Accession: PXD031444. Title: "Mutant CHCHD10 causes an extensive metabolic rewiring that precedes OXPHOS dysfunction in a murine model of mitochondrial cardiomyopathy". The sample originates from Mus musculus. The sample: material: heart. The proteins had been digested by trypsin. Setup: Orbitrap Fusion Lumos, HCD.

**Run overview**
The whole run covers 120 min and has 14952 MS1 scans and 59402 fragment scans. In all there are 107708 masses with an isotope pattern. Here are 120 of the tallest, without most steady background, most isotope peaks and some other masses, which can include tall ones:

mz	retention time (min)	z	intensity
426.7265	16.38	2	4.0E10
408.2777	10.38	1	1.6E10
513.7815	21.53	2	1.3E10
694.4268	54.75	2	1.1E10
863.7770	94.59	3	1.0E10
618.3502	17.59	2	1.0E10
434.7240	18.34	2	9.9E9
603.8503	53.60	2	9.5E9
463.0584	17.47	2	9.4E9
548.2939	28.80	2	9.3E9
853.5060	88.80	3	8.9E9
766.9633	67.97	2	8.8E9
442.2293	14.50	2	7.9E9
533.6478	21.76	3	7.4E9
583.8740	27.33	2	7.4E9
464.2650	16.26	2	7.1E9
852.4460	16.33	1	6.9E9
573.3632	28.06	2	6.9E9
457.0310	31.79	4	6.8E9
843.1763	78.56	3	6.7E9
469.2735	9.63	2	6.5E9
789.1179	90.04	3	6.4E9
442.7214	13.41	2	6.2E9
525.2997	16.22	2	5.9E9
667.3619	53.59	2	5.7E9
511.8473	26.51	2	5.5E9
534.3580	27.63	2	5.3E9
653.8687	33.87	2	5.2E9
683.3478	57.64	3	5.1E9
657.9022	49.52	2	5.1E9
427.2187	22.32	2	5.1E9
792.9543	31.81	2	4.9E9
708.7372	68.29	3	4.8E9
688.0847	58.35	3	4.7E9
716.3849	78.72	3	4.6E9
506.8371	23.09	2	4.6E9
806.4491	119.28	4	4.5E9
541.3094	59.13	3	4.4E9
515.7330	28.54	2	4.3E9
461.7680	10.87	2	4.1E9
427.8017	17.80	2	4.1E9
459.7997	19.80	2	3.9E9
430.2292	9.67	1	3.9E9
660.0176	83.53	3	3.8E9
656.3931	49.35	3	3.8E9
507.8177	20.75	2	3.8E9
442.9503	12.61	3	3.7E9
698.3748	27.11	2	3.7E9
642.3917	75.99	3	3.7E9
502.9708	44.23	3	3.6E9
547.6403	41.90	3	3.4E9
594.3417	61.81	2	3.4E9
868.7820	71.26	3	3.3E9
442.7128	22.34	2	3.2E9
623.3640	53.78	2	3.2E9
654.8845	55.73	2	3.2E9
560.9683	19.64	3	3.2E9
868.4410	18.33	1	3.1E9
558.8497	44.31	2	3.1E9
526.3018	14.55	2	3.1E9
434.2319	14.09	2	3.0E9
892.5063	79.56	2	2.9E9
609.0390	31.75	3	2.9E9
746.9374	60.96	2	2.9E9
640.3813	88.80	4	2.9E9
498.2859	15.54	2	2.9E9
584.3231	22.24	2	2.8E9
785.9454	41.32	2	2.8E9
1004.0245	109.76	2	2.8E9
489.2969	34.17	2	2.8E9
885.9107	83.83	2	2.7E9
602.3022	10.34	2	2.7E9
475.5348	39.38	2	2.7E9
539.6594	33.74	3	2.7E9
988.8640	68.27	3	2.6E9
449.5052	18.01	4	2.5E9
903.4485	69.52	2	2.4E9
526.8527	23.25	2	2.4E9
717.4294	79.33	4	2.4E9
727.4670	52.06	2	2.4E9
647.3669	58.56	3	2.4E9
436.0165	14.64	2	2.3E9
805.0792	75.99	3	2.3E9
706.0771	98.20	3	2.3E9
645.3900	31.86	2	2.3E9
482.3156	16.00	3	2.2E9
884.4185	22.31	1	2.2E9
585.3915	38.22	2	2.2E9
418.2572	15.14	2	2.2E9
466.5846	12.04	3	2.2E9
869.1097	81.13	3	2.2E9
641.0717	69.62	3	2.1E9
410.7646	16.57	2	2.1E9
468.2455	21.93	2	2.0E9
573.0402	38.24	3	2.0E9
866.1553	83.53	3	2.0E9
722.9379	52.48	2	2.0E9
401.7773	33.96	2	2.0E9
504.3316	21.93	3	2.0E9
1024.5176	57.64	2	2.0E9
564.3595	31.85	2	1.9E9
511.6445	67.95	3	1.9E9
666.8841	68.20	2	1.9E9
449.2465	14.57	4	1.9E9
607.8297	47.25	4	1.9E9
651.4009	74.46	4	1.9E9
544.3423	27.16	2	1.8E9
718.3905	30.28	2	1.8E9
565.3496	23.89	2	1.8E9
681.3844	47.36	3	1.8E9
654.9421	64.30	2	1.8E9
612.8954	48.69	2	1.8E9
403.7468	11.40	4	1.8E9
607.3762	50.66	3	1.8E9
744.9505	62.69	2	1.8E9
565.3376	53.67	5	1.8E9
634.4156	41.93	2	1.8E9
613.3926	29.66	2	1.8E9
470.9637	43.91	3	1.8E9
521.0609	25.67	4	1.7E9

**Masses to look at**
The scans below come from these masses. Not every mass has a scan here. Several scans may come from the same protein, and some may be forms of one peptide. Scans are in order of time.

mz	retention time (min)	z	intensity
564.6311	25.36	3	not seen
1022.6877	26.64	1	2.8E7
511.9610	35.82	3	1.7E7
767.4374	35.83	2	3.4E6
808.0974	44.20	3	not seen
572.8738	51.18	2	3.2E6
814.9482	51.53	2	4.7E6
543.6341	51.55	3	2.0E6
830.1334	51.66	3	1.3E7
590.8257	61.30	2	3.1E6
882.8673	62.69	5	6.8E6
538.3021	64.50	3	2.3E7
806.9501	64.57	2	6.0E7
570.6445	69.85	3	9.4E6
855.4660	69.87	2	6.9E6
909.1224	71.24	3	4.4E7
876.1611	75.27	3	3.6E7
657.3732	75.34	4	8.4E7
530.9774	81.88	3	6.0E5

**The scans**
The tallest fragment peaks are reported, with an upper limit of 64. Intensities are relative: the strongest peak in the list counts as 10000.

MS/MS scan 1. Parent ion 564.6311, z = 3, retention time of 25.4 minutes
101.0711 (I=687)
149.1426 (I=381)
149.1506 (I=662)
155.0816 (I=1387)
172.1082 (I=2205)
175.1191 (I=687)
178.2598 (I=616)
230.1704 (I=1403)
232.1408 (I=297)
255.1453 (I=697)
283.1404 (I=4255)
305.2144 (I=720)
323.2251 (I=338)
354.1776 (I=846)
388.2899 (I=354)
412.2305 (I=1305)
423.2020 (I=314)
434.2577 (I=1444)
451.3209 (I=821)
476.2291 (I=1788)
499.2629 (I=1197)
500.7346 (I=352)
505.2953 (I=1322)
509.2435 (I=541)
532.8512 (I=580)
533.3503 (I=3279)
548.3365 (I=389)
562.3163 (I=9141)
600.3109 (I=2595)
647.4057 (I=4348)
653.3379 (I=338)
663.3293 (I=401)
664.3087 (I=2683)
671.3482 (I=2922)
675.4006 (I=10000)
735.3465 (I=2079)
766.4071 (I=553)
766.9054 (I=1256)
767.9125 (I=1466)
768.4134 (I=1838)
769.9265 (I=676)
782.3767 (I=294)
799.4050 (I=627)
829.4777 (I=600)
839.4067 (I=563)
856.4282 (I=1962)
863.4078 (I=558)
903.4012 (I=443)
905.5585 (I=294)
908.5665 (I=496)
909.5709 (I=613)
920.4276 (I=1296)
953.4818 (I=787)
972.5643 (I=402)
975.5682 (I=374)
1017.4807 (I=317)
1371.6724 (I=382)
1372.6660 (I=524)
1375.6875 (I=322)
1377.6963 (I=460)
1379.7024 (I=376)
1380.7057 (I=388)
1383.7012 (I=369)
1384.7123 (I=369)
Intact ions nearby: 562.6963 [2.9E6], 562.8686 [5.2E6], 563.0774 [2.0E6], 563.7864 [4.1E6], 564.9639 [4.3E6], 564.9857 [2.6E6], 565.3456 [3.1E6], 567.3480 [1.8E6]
Best candidate: (tmtpro)-EAGLPGQATSPM(ox)GR
Chance of being right: 99%
Close rivals: n/a
From: Atypical kinase COQ8A, mitochondrial (Coq8a, Q60936)
What each peak is: b4 675.4006; b3 562.3163; a4 647.4057; int(PGQ) 283.1404; y7-CH4SO 671.3482; y6 664.3087; y6-CH4SO 600.3109; y7 735.3465; y9-CH4SO 856.4282; y4 476.2291; b1 434.2577; int(PG) 155.0816; b2 505.2953; y4-CH4SO 412.2305; y9 920.4276; y5-CH4SO 499.2629; int(PGQA) 354.1776; y10-CH4SO 953.4818; intact tag 305.2144; immonium Q 101.0711; y1 175.1191; y8-CH4SO 799.4050; b6 829.4777; y8 863.4078; y10(2+) 509.2435; y9-NH3 903.4012; y10-NH3(2+) 500.7346; y10 1017.4807; y8-H2O(2+) 423.2020; y2 232.1408

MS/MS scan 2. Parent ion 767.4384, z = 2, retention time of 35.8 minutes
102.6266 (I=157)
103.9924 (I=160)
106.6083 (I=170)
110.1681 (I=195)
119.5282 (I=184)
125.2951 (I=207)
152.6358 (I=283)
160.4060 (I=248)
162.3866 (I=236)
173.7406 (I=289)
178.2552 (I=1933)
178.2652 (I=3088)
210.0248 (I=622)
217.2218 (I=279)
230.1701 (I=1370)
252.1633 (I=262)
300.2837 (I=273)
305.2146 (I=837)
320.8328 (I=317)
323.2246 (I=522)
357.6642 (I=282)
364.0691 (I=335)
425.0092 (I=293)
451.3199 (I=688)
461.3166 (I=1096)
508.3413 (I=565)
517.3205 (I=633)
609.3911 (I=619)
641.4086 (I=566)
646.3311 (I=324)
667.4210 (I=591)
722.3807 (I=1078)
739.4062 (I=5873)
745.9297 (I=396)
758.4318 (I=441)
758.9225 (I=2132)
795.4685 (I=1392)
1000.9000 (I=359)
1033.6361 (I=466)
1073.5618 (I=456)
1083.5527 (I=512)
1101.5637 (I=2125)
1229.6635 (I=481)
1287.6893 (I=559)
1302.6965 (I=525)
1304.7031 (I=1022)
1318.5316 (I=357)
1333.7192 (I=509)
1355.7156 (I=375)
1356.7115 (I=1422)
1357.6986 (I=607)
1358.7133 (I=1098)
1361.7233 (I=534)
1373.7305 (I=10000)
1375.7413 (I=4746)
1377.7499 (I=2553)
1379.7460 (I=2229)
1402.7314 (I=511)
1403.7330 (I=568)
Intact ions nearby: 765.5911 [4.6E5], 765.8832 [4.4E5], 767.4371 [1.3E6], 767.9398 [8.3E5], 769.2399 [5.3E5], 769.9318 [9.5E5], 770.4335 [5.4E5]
Best candidate: (tmtpro)-RYDWTGK(tmtpro)
Chance of being right: 99%
Close rivals: n/a
From: Frataxin, mitochondrial (Fxn, O35943)
What each peak is: b3 739.4062; precursor-NH3(2+) 758.9225; y4 795.4685; b1 461.3166; b3-NH3 722.3807; intact tag 305.2146; y1 451.3199; y3 609.3911; y2 508.3413; b6 1083.5527; y6 1073.5618; precursor-H2O(2+) 758.4318

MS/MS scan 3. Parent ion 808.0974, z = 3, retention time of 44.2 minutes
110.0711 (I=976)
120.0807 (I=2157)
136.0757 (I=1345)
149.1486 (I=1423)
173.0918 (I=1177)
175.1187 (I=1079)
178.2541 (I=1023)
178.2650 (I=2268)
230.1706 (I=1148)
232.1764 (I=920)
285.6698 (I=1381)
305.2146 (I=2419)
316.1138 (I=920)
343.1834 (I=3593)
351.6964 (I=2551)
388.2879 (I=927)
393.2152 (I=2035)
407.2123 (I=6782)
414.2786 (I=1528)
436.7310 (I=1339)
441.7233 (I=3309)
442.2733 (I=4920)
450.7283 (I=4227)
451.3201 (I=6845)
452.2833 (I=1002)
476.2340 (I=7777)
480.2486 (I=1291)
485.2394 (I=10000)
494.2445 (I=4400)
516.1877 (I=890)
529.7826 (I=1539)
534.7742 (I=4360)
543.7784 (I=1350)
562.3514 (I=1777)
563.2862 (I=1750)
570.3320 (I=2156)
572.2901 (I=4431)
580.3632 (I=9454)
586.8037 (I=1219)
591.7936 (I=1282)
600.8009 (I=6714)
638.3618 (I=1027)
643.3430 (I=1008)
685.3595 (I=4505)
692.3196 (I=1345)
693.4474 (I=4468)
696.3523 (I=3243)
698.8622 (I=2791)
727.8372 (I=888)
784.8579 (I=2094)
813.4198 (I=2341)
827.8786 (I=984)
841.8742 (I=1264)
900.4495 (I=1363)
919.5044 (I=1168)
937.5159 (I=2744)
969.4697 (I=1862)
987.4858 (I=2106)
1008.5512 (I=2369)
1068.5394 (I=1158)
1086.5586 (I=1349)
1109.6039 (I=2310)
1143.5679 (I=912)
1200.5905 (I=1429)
Best candidate: (tmtpro)-HQDQSSVGGLTAEDIEK(tmtpro)
Chance of being right: 99%
Close rivals: n/a
From: Atypical kinase COQ8A, mitochondrial (Coq8a, Q60936)
What each peak is: b6-H2O(2+) 485.2394; y2 580.3632; y1 451.3201; b4(2+) 407.2123; b9(2+) 600.8009; b1 442.2733; b3 685.3595; y3 693.4474; b8(2+) 572.2901; b6(2+) 494.2445; b7-H2O(2+) 534.7742; b5(2+) 450.7283; b3(2+) 343.1834; b5-H2O(2+) 441.7233; b11-H2O(2+) 698.8622; y5 937.5159; intact tag 305.2146; y6 1008.5512; b4 813.4198; y7 1109.6039; b2 570.3320; b6 987.4858; b6-H2O 969.4697; y2-H2O 562.3514; b8-H2O(2+) 563.2862; a1 414.2786; b9 1200.5905; b2(2+) 285.6698; b5 900.4495; b7(2+) 543.7784; b7 1086.5586; b9-H2O(2+) 591.7936; int(TA) 173.0918; y5-H2O 919.5044; b7-H2O 1068.5394; immonium H 110.0711; int(AED) 316.1138; b8 1143.5679

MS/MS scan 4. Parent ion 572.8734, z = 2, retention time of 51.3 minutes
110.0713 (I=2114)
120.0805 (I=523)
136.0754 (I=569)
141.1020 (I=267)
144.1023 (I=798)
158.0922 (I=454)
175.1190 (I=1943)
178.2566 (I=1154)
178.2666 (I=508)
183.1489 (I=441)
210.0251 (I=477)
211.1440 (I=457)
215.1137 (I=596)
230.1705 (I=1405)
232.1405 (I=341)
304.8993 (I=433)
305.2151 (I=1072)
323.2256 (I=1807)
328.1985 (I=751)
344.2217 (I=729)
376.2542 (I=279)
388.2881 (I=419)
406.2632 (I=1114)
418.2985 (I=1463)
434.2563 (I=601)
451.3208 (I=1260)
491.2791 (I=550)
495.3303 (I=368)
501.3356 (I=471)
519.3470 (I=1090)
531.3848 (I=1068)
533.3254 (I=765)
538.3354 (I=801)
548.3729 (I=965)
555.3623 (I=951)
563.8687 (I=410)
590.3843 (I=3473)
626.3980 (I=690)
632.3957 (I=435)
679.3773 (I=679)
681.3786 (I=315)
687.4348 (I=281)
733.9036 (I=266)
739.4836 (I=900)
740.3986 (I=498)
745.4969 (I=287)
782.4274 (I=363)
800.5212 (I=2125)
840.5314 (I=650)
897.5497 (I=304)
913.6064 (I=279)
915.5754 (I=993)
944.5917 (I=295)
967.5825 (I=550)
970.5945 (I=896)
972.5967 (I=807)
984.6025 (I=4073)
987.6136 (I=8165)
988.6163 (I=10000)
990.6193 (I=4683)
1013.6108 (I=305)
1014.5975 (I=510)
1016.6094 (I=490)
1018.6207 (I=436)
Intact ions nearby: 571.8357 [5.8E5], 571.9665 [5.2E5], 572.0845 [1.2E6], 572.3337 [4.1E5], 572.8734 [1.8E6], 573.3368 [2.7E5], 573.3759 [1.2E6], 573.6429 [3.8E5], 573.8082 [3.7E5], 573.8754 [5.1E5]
Best candidate: (tmtpro)-TIAPIIGR
Chance of being right: 99%
Close rivals: n/a
From: Cell division cycle 5-like protein (Cdc5l, Q6A068)
What each peak is: b3 590.3843; b5 800.5212; y1 175.1190; b1 406.2632; b2 519.3470; intact tag 305.2151; y5 555.3623; y7 739.4836; y5-NH3 538.3354; y3-NH3 328.1985; y6 626.3980; y2-NH3 215.1137; b2-H2O 501.3356; y1-NH3 158.0922; precursor-H2O(2+) 563.8687; y2 232.1405; b4 687.4348; b6 913.6064

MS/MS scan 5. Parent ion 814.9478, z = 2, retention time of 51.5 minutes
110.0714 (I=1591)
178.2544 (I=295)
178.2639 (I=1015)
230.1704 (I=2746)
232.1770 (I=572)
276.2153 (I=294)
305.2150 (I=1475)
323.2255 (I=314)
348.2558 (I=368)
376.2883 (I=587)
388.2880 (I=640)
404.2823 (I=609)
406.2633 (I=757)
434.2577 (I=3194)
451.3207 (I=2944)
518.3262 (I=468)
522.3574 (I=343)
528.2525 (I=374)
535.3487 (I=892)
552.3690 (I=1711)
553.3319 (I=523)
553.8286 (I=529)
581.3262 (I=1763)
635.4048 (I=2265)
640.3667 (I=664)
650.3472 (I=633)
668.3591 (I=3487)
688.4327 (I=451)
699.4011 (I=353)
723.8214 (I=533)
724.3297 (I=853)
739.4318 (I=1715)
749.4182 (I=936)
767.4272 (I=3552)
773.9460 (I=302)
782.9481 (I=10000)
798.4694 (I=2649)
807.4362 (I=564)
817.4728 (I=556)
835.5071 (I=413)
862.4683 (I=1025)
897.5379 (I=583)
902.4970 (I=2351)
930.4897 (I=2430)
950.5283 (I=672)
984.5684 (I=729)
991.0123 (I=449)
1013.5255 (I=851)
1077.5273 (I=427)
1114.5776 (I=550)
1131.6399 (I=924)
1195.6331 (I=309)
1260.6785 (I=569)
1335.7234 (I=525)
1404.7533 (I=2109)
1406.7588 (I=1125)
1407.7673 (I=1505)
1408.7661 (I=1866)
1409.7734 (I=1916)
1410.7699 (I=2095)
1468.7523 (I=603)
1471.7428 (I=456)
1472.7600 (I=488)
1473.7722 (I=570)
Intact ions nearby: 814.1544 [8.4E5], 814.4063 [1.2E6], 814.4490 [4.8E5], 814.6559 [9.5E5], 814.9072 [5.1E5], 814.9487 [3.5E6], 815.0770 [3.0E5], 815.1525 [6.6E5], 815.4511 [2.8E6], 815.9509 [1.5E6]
Best candidate: (tmtpro)-EFSVYM(ox)TK(tmtpro)
Chance of being right: 99%
Close rivals: n/a
From: Aspartate aminotransferase, mitochondrial (Got2, P05202)
What each peak is: precursor-CH4SO(2+) 782.9481; b4 767.4272; b3 668.3591; b1 434.2577; y1 451.3207; y4-CH4SO 798.4694; b5 930.4897; a5 902.4970; y3-CH4SO 635.4048; b2 581.3262; a4 739.4318; y2 552.3690; intact tag 305.2150; y4 862.4683; b4-H2O 749.4182; y7-CH4SO 1131.6399; b6-CH4SO 1013.5255; a1 406.2633; y6-CH4SO 984.5684; a3 640.3667; b3-H2O 650.3472; y5-CH4SO 897.5379; b7-CH4SO 1114.5776; a2 553.3319; b6 1077.5273; y3 699.4011; y7 1195.6331

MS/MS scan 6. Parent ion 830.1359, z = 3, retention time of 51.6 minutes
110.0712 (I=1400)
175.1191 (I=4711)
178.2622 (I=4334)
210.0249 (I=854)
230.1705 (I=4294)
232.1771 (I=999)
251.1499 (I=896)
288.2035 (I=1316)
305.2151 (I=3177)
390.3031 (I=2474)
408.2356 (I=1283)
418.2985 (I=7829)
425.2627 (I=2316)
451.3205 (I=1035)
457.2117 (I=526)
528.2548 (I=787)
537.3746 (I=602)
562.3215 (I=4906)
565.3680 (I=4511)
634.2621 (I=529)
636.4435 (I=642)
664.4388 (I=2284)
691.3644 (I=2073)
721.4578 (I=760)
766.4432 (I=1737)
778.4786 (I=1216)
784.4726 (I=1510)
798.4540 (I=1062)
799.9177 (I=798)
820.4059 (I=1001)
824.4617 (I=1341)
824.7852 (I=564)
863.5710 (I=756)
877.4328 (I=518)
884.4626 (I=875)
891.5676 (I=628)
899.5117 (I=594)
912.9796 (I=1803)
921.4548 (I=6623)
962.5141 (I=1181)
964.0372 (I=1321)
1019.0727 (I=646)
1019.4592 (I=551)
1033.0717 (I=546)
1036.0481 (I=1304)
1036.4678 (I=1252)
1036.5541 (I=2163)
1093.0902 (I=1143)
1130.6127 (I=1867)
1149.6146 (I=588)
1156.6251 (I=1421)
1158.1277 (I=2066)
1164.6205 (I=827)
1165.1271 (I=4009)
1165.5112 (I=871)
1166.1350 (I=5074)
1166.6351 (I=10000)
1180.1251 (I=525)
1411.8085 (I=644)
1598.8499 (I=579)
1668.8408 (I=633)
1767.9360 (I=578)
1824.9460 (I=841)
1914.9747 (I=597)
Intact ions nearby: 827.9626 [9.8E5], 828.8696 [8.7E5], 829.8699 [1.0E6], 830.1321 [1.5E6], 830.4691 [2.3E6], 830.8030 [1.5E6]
Best candidate: (tmtpro)-IFVGGIK(tmtpro)EDTEEHHLR
Chance of being right: 50%
Close rivals: (tmtpro)-LFVGGIK(tmtpro)EDTEEHHLR (prob. 50%)
I/L variants: identical fragment masses.
From: Heterogeneous nuclear ribonucleoproteins A2/B1 (Hnrnpa2b1, O88569) (or a close relative)
What each peak is, assuming the first: b1 418.2985; y7 921.4548; y4 562.3215; y1 175.1191; b2 565.3680; intact tag 305.2151; a1 390.3031; y3 425.2627; b3 664.4388; y15(2+) M+1 1036.5541; y5 691.3644; y13(2+) 912.9796; b9(2+) 784.4726; immonium H 110.0712; precursor-NH3(3+) 824.4617; b12(2+) 964.0372; y2 288.2035; y15(2+) 1036.0481; y3-NH3 408.2356; b5 778.4786; y14(2+) 962.5141; y6 820.4059; int(HL) 251.1499; y12(2+) 884.4626; y13 1824.9460; b4 721.4578; a6 863.5710; a3 636.4435; b6 891.5676; a2 537.3746; b11(2+) 899.5117; y12 1767.9360; y8-NH3 1019.4592

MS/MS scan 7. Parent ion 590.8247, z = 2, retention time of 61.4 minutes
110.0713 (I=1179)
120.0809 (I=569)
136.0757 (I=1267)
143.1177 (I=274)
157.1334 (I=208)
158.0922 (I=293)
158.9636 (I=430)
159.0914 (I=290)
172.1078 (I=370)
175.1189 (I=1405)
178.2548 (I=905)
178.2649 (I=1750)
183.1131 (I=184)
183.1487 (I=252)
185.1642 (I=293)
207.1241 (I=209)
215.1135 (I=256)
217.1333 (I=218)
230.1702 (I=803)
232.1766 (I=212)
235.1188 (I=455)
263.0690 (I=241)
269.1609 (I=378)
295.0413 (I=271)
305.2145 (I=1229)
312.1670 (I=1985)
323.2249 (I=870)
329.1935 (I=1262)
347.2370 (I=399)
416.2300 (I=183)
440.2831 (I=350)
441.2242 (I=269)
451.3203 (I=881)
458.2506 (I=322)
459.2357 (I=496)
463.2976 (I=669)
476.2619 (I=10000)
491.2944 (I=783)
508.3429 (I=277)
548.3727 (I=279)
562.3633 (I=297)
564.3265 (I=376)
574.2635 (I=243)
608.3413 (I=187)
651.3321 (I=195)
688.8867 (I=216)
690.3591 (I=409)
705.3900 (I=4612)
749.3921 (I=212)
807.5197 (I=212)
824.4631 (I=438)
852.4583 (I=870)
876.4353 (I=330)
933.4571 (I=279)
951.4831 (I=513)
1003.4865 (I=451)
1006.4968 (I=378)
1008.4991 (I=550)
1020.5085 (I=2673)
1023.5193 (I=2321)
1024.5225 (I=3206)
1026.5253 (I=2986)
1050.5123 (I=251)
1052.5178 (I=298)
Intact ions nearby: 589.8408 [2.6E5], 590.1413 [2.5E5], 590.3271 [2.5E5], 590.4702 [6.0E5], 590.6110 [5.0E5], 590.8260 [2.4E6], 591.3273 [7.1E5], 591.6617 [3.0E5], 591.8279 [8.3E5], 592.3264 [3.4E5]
Best candidate: (tmtpro)-WVDFPGR
Chance of being right: 80%
Close rivals: n/a
From: Mitochondrial import inner membrane translocase subunit Tim29 (Timm29, Q8BGX2), if the peptide is right
What each peak is: y4 476.2619; b3 705.3900; y3-NH3 312.1670; y1 175.1189; y3 329.1935; intact tag 305.2145; b4 852.4583; b1 491.2944; a1 463.2976; immonium F 120.0809; y4-NH3 459.2357; a4 824.4631; y6 690.3591; y4-H2O 458.2506; a2 562.3633; y1-NH3 158.0922; immonium W 159.0914; y2-NH3 215.1135; y5-NH3 574.2635

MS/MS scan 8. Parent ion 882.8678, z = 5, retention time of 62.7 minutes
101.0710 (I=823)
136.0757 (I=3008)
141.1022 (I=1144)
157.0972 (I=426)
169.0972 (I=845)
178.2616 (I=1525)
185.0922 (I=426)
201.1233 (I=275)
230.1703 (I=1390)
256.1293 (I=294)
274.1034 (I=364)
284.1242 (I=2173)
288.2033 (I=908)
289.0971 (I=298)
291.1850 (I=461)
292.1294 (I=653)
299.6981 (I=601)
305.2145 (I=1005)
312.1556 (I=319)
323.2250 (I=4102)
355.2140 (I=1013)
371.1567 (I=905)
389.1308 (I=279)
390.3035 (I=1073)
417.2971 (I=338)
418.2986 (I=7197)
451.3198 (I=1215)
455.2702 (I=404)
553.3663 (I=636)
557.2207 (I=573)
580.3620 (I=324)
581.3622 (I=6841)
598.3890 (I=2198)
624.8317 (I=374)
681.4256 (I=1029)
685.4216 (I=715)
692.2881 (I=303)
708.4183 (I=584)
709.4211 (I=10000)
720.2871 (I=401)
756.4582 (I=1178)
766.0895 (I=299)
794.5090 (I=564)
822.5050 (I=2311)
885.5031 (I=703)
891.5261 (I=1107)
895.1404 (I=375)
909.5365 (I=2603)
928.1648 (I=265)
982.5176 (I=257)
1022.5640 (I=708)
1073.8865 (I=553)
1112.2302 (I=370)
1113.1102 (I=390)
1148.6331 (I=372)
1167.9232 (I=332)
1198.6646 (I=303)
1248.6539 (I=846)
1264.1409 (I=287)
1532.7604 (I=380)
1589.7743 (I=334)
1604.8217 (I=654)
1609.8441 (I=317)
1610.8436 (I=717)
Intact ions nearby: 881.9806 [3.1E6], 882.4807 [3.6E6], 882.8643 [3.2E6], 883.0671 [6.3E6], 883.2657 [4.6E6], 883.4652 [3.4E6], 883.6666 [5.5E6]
Best candidate: no peptide assigned

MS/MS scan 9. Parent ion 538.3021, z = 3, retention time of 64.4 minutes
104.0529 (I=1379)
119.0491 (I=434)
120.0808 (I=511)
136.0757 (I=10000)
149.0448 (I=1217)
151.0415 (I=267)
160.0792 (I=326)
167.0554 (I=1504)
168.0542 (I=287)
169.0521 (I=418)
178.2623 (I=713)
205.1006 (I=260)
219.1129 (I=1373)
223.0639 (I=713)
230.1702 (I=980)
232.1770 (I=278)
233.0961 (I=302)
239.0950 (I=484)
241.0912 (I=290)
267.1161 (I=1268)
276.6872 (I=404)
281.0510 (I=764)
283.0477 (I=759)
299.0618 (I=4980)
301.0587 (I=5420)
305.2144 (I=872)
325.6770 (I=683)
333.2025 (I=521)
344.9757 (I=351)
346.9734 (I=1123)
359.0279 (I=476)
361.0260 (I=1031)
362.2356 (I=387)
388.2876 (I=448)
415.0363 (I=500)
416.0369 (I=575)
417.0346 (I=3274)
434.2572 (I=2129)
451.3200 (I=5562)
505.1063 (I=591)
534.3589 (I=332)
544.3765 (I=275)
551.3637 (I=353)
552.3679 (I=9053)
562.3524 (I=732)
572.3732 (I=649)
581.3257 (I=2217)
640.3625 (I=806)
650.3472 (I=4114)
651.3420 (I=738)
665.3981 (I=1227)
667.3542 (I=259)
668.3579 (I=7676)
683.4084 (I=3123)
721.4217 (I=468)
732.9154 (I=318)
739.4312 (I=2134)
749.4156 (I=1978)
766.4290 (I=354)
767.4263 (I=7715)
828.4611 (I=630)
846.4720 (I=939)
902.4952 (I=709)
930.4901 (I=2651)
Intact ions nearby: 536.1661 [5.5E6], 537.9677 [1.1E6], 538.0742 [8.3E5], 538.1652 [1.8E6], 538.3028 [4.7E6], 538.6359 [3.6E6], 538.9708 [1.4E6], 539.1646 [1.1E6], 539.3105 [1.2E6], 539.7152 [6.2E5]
Compared with scan 5, the neutral mass is about 16.00 Da lighter. Recurring here: that scan's b1, b2, b3, b4, b5, y1 and y2. Moved by the same mass: scan 5's y3 to 683.4084, y4 to 846.4720.
Best candidate: (tmtpro)-EFSVYMTK(tmtpro)
Chance of being right: 99%
Close rivals: n/a
From: Aspartate aminotransferase, mitochondrial (Got2, P05202)
What each peak is: immonium Y 136.0757; y2 552.3679; b4 767.4263; b3 668.3579; y1 451.3200; b3-H2O 650.3472; y3 683.4084; b5 930.4901; b2 581.3257; a4 739.4312; b1 434.2572; b4-H2O 749.4156; immonium M 104.0529; y3-H2O 665.3981; y4 846.4720; intact tag 305.2144; a3 640.3625; a5 902.4952; y4-H2O 828.4611; y3-H2O(2+) 333.2025; immonium F 120.0808; y2(2+) 276.6872; y2-H2O 534.3589; int(MT) 233.0961; int(MT-CO) 205.1006

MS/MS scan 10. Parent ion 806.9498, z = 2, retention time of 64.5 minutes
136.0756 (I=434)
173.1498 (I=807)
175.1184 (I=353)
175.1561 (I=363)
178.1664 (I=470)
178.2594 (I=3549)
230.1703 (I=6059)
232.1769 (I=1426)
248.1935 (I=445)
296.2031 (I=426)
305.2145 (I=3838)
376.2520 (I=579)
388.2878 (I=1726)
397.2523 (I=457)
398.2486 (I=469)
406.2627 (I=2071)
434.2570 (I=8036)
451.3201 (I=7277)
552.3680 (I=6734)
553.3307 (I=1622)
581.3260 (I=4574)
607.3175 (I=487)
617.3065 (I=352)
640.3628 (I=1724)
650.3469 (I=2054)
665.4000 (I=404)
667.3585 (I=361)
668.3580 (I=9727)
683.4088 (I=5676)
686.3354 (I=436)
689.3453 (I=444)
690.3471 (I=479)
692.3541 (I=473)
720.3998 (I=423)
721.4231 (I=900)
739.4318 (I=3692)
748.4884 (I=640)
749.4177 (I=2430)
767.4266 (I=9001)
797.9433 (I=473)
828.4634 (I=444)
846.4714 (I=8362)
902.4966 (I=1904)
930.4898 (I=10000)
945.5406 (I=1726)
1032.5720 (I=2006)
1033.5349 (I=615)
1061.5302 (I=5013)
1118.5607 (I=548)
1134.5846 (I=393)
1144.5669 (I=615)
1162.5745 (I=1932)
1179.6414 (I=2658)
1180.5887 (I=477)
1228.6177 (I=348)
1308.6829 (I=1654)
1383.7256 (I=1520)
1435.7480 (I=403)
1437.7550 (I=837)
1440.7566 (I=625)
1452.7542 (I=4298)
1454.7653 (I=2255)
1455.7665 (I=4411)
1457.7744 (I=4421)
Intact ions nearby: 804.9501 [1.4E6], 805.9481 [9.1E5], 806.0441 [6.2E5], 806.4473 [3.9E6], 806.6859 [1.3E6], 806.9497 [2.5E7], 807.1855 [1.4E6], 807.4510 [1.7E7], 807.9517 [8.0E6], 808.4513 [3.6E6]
The same neutral mass as scan 9, at another charge and at about the same time. The peaks in common include scan 9's b2, b3, b4, b5, y1, y2, y3 and y4.
Best candidate: (tmtpro)-EFSVYMTK(tmtpro)
Chance of being right: 99%
Close rivals: n/a
From: Aspartate aminotransferase, mitochondrial (Got2, P05202)
What each peak is: b5 930.4898; b3 668.3580; b4 767.4266; y4 846.4714; b1 434.2570; y1 451.3201; y2 552.3680; y3 683.4088; b6 1061.5302; b2 581.3260; intact tag 305.2145; a4 739.4318; y7 1179.6414; b4-H2O 749.4177; a1 406.2627; b3-H2O 650.3469; y6 1032.5720; b7 1162.5745; a5 902.4966; y5 945.5406; a3 640.3628; a2 553.3307; b7-H2O 1144.5669; a6 1033.5349; precursor-H2O(2+) 797.9433; y4-H2O 828.4634; immonium Y 136.0756; y3-H2O 665.4000; a7 1134.5846

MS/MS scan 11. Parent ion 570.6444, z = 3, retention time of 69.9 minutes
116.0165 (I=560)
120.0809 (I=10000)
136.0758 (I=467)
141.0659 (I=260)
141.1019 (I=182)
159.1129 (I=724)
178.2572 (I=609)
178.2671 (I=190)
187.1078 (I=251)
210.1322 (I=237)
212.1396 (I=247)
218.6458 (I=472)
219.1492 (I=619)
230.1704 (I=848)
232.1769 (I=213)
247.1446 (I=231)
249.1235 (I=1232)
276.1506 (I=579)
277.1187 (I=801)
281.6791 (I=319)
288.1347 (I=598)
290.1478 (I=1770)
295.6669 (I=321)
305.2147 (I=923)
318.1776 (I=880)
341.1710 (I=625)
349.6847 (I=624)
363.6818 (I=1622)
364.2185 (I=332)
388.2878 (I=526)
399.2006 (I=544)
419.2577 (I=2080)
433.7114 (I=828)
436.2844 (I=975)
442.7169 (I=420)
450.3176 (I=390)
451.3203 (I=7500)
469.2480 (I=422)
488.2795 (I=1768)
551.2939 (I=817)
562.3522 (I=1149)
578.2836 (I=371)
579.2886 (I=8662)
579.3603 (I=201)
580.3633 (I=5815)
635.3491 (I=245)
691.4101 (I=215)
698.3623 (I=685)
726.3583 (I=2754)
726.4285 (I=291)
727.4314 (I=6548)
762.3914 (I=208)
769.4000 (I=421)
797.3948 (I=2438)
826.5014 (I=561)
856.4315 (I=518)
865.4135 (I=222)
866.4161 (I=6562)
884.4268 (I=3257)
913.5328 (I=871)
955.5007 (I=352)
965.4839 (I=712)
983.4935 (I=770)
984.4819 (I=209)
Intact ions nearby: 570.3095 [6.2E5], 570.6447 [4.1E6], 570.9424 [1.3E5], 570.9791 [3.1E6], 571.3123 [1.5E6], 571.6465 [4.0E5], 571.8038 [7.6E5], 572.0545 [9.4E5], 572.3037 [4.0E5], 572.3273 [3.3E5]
Best candidate: (tmtpro)-NC(cam)FASVFEK(tmtpro)
Chance of being right: 99%
Close rivals: n/a
From: Actin-related protein 2/3 complex subunit 2 (Arpc2, Q9CVB6)
What each peak is: immonium F 120.0809; b2 579.2886; y1 451.3203; b5-H2O 866.4161; y3 727.4314; y2 580.3633; b5 884.4268; b3 726.3583; b4 797.3948; b1 419.2577; int(FE-CO) 249.1235; y2-H2O 562.3522; intact tag 305.2147; y5 913.5328; a2 551.2939; int(FE) 277.1187; b6 983.4935; int(SV-CO) 159.1129; b6-H2O 965.4839; a3 698.3623; int(VF-CO) 219.1492; y4 826.5014; a5 856.4315; a4 769.4000; a6 955.5007; y3(2+) 364.2185; y2-H2O(2+) 281.6791; int(SV) 187.1078; int(VF) 247.1446

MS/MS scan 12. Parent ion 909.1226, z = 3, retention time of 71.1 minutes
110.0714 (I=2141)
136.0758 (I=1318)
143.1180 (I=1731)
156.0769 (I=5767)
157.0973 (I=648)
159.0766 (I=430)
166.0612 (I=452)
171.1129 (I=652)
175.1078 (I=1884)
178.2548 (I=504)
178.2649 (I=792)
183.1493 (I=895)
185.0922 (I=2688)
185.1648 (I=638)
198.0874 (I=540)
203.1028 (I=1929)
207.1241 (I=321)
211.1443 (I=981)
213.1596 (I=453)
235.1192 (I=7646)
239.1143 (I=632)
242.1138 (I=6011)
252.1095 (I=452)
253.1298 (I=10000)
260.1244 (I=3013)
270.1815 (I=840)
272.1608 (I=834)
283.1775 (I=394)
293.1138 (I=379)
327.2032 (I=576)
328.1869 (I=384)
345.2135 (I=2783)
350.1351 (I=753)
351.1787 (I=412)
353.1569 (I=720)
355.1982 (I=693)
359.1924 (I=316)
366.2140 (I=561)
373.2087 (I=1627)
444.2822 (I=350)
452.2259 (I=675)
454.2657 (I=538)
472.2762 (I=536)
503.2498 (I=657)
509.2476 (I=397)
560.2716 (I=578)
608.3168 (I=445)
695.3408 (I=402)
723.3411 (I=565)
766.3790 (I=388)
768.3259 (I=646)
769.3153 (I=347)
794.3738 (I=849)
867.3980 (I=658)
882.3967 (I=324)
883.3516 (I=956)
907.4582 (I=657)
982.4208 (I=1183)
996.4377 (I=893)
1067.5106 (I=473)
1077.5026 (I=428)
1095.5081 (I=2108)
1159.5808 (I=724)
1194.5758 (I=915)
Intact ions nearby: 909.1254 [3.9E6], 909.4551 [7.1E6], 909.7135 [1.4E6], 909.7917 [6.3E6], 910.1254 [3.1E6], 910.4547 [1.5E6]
Best candidate: unknown

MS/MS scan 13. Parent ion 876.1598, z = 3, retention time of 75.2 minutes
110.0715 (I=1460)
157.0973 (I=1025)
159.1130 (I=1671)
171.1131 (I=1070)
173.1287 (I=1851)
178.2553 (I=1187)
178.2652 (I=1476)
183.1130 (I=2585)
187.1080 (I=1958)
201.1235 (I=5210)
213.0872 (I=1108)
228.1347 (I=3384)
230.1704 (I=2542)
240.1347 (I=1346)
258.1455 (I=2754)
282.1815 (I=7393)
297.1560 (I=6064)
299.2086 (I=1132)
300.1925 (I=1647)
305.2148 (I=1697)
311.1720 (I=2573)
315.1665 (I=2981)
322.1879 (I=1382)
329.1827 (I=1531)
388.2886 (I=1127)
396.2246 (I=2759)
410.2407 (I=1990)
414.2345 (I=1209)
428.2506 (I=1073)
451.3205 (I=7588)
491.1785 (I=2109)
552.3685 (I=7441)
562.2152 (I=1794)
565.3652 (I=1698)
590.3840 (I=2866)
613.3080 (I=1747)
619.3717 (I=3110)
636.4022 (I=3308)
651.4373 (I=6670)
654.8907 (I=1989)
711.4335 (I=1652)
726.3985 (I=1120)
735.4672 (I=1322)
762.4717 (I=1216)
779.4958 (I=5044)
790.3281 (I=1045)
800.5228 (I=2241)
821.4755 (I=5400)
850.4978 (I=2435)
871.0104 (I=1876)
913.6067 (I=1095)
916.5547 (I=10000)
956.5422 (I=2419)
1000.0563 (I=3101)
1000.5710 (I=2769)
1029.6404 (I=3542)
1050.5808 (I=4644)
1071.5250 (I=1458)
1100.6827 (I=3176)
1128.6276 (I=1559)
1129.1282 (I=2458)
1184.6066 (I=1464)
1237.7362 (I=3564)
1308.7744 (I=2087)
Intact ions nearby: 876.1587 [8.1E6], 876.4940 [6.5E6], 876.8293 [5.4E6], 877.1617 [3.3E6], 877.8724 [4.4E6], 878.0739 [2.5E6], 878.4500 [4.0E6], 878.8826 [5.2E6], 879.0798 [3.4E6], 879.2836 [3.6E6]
Best candidate: ISVAGVTSGNVGYLAHAIHQVTK(tmtpro)
Chance of being right: 99%
Close rivals: n/a
From: Aspartate aminotransferase, mitochondrial (Got2, P05202)
What each peak is: y5 916.5547; y1 451.3205; y2 552.3685; b3-H2O 282.1815; y3 651.4373; y12(2+) 821.4755; b2 201.1235; y4 779.4958; y17(2+) 1050.5808; y8 1237.7362; y6 1029.6404; int(QV) 228.1347; y7 1100.6827; y8(2+) 619.3717; y16(2+) 1000.0563; int(SVAG) 315.1665; int(SVA) 258.1455; b2-H2O 183.1130; int(QVT-H2O) 311.1720; y19(2+) M+1 1129.1282; y15(2+) 956.5422; y9 1308.7744; b5-H2O 410.2407; y9(2+) 654.8907; int(SV) 187.1080; y13(2+) 871.0104; a2 173.1287; intact tag 305.2148; int(SV-CO) 159.1130; y10(2+) 711.4335; b3 300.1925; y19(2+) 1128.6276; int(QVT) 329.1827; immonium H 110.0715; int(LAH) 322.1879; int(SVA-H2O) 240.1347; y4-NH3 762.4717; b5 428.2506; int(VA) 171.1131; int(GV) 157.0973

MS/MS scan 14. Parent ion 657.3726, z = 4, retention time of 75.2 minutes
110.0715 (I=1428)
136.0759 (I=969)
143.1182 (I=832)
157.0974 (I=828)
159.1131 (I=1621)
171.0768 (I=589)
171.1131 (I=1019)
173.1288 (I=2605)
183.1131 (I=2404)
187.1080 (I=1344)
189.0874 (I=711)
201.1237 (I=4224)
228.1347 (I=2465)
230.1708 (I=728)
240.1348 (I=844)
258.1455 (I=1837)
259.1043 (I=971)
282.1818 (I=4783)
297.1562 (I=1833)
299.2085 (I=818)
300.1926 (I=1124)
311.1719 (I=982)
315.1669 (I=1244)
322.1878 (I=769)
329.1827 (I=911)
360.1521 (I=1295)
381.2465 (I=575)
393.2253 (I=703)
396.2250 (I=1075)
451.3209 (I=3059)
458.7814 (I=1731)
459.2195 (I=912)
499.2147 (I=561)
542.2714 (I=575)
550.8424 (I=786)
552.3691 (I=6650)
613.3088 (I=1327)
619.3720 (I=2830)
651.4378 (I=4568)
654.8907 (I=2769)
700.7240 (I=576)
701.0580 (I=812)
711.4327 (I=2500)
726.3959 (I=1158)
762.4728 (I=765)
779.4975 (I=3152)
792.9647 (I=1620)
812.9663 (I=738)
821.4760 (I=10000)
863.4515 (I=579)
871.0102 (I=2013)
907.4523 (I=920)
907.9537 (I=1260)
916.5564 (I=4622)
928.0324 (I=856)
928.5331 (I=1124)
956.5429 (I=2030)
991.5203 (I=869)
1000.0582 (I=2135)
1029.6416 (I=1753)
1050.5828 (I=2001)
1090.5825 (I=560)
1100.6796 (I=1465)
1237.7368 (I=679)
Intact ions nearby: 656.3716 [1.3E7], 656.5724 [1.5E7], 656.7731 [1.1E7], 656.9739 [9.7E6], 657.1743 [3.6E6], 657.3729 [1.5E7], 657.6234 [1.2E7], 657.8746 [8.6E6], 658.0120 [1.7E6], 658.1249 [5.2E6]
Same neutral mass as scan 13, in a different charge state and at about the same time. Shared peaks include that scan's y8(2+), y9(2+), y10(2+), y12(2+), y13(2+), y15(2+), y16(2+) and y17(2+).
Best candidate: ISVAGVTSGNVGYLAHAIHQVTK(tmtpro)
Chance of being right: 99%
Close rivals: n/a
From: Aspartate aminotransferase, mitochondrial (Got2, P05202)
What each peak is: y12(2+) 821.4760; y2 552.3691; b3-H2O 282.1818; y5 916.5564; y3 651.4378; b2 201.1237; y4 779.4975; y1 451.3209; y8(2+) 619.3720; y9(2+) 654.8907; a2 173.1288; y10(2+) 711.4327; int(QV) 228.1347; b2-H2O 183.1131; y16(2+) 1000.0582; y15(2+) 956.5429; y13(2+) 871.0102; y17(2+) 1050.5828; int(SVA) 258.1455; y6 1029.6416; y5(2+) 458.7814; int(SV-CO) 159.1131; y11(2+) 792.9647; y7 1100.6796; immonium H 110.0715; int(SV) 187.1080; int(TSGN) 360.1521; int(SVAG) 315.1669; b3 300.1926; y14(2+) M+1 928.5331; int(VA) 171.1131; int(QVT-H2O) 311.1719; int(SGN) 259.1043; immonium Y 136.0759; int(QVT) 329.1827; y14(2+) 928.0324; int(SVA-H2O) 240.1348; int(VA-CO) 143.1182; int(GV) 157.0974; y17(3+) M+1 701.0580; y7(2+) 550.8424; int(LAH) 322.1878; y4-NH3 762.4728; y12-NH3(2+) 812.9663; int(TS) 189.0874; int(LAHA) 393.2253; y8 1237.7368; int(TS-H2O) 171.0768; y17(3+) 700.7240; y4-H2O(2+) 381.2465

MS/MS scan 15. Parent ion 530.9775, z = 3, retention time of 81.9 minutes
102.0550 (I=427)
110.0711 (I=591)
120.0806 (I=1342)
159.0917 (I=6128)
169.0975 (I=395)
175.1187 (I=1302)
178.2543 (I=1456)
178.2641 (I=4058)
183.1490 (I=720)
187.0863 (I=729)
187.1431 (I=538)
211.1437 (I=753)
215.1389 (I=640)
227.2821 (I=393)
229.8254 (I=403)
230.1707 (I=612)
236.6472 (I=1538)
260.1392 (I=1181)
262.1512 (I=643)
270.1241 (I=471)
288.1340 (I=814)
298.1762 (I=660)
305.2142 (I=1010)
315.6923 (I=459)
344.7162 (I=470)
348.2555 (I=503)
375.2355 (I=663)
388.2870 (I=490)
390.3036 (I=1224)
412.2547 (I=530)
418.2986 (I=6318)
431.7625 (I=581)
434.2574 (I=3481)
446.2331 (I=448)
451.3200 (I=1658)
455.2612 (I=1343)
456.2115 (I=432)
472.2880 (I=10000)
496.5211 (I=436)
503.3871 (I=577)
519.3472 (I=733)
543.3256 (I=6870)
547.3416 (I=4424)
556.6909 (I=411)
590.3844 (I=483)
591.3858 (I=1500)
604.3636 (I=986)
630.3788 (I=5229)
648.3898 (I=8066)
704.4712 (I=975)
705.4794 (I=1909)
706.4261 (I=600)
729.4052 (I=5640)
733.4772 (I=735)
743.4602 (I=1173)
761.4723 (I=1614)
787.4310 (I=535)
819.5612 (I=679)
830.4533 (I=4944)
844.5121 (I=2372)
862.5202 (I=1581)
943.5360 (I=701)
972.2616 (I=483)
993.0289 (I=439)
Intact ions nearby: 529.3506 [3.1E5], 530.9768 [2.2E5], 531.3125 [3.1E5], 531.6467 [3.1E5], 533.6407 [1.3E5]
Best candidate: (tmtpro)-ELTITWAPLSR
Chance of being right: 99%
Close rivals: n/a
From: Contactin-1 (Cntn1, P12960)
What each peak is: y4 472.2880; b3 648.3898; y5 543.3256; immonium W 159.0917; y6 729.4052; b3-H2O 630.3788; y7 830.4533; b2 547.3416; b1 434.2574; b5-H2O 844.5121; b4 761.4723; b5 862.5202; y4(2+) 236.6472; y4-NH3 455.2612; y1 175.1187; int(TW-CO) 260.1392; b4-H2O 743.4602; intact tag 305.2142; int(TW) 288.1340; int(PL) 211.1437; a4 733.4772; a2 519.3472; int(PL-CO) 183.1490; y8 943.5360; y3 375.2355; int(PLS) 298.1762; y2 262.1512; int(LT) 215.1389; int(LT-CO) 187.1431; int(TW-H2O) 270.1241; immonium E 102.0550; int(AP) 169.0975

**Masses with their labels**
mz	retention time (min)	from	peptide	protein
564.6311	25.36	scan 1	(tmtpro)-EAGLPGQATSPM(ox)GR	Coq8a
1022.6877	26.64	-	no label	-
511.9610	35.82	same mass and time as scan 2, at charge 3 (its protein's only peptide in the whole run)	(tmtpro)-RYDWTGK(tmtpro)	Fxn (rests on one peptide)
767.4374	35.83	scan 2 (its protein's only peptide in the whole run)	(tmtpro)-RYDWTGK(tmtpro)	Fxn (rests on one peptide)
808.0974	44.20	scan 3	(tmtpro)-HQDQSSVGGLTAEDIEK(tmtpro)	Coq8a
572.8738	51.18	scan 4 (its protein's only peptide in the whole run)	(tmtpro)-TIAPIIGR	Cdc5l (rests on one peptide)
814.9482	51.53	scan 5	(tmtpro)-EFSVYM(ox)TK(tmtpro)	Got2
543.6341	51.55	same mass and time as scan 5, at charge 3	(tmtpro)-EFSVYM(ox)TK(tmtpro)	Got2
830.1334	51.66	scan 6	(tmtpro)-IFVGGIK(tmtpro)EDTEEHHLR (I or L uncertain)	Hnrnpa2b1 (or a close relative)
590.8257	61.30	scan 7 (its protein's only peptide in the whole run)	(tmtpro)-WVDFPGR (uncertain)	Timm29, if the peptide is right (rests on one peptide)
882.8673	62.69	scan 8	no label	-
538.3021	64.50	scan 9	(tmtpro)-EFSVYMTK(tmtpro)	Got2
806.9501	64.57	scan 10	(tmtpro)-EFSVYMTK(tmtpro)	Got2
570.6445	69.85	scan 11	(tmtpro)-NC(cam)FASVFEK(tmtpro)	Arpc2
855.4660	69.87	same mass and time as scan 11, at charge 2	(tmtpro)-NC(cam)FASVFEK(tmtpro)	Arpc2
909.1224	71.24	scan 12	no label	-
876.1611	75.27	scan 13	ISVAGVTSGNVGYLAHAIHQVTK(tmtpro)	Got2
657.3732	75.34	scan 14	ISVAGVTSGNVGYLAHAIHQVTK(tmtpro)	Got2
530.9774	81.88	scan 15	(tmtpro)-ELTITWAPLSR	Cntn1

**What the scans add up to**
- Scans 1 and 3: 2 peptides of Atypical kinase COQ8A, mitochondrial (Coq8a, Q60936). These scans cover residues 124-137 and 161-177 of its 645 residues.
- Scans 5, 9, 10, 13 and 14: 2 peptides of Aspartate aminotransferase, mitochondrial (Got2, P05202). These scans cover residues 397-404 and 408-430 of its 430 residues.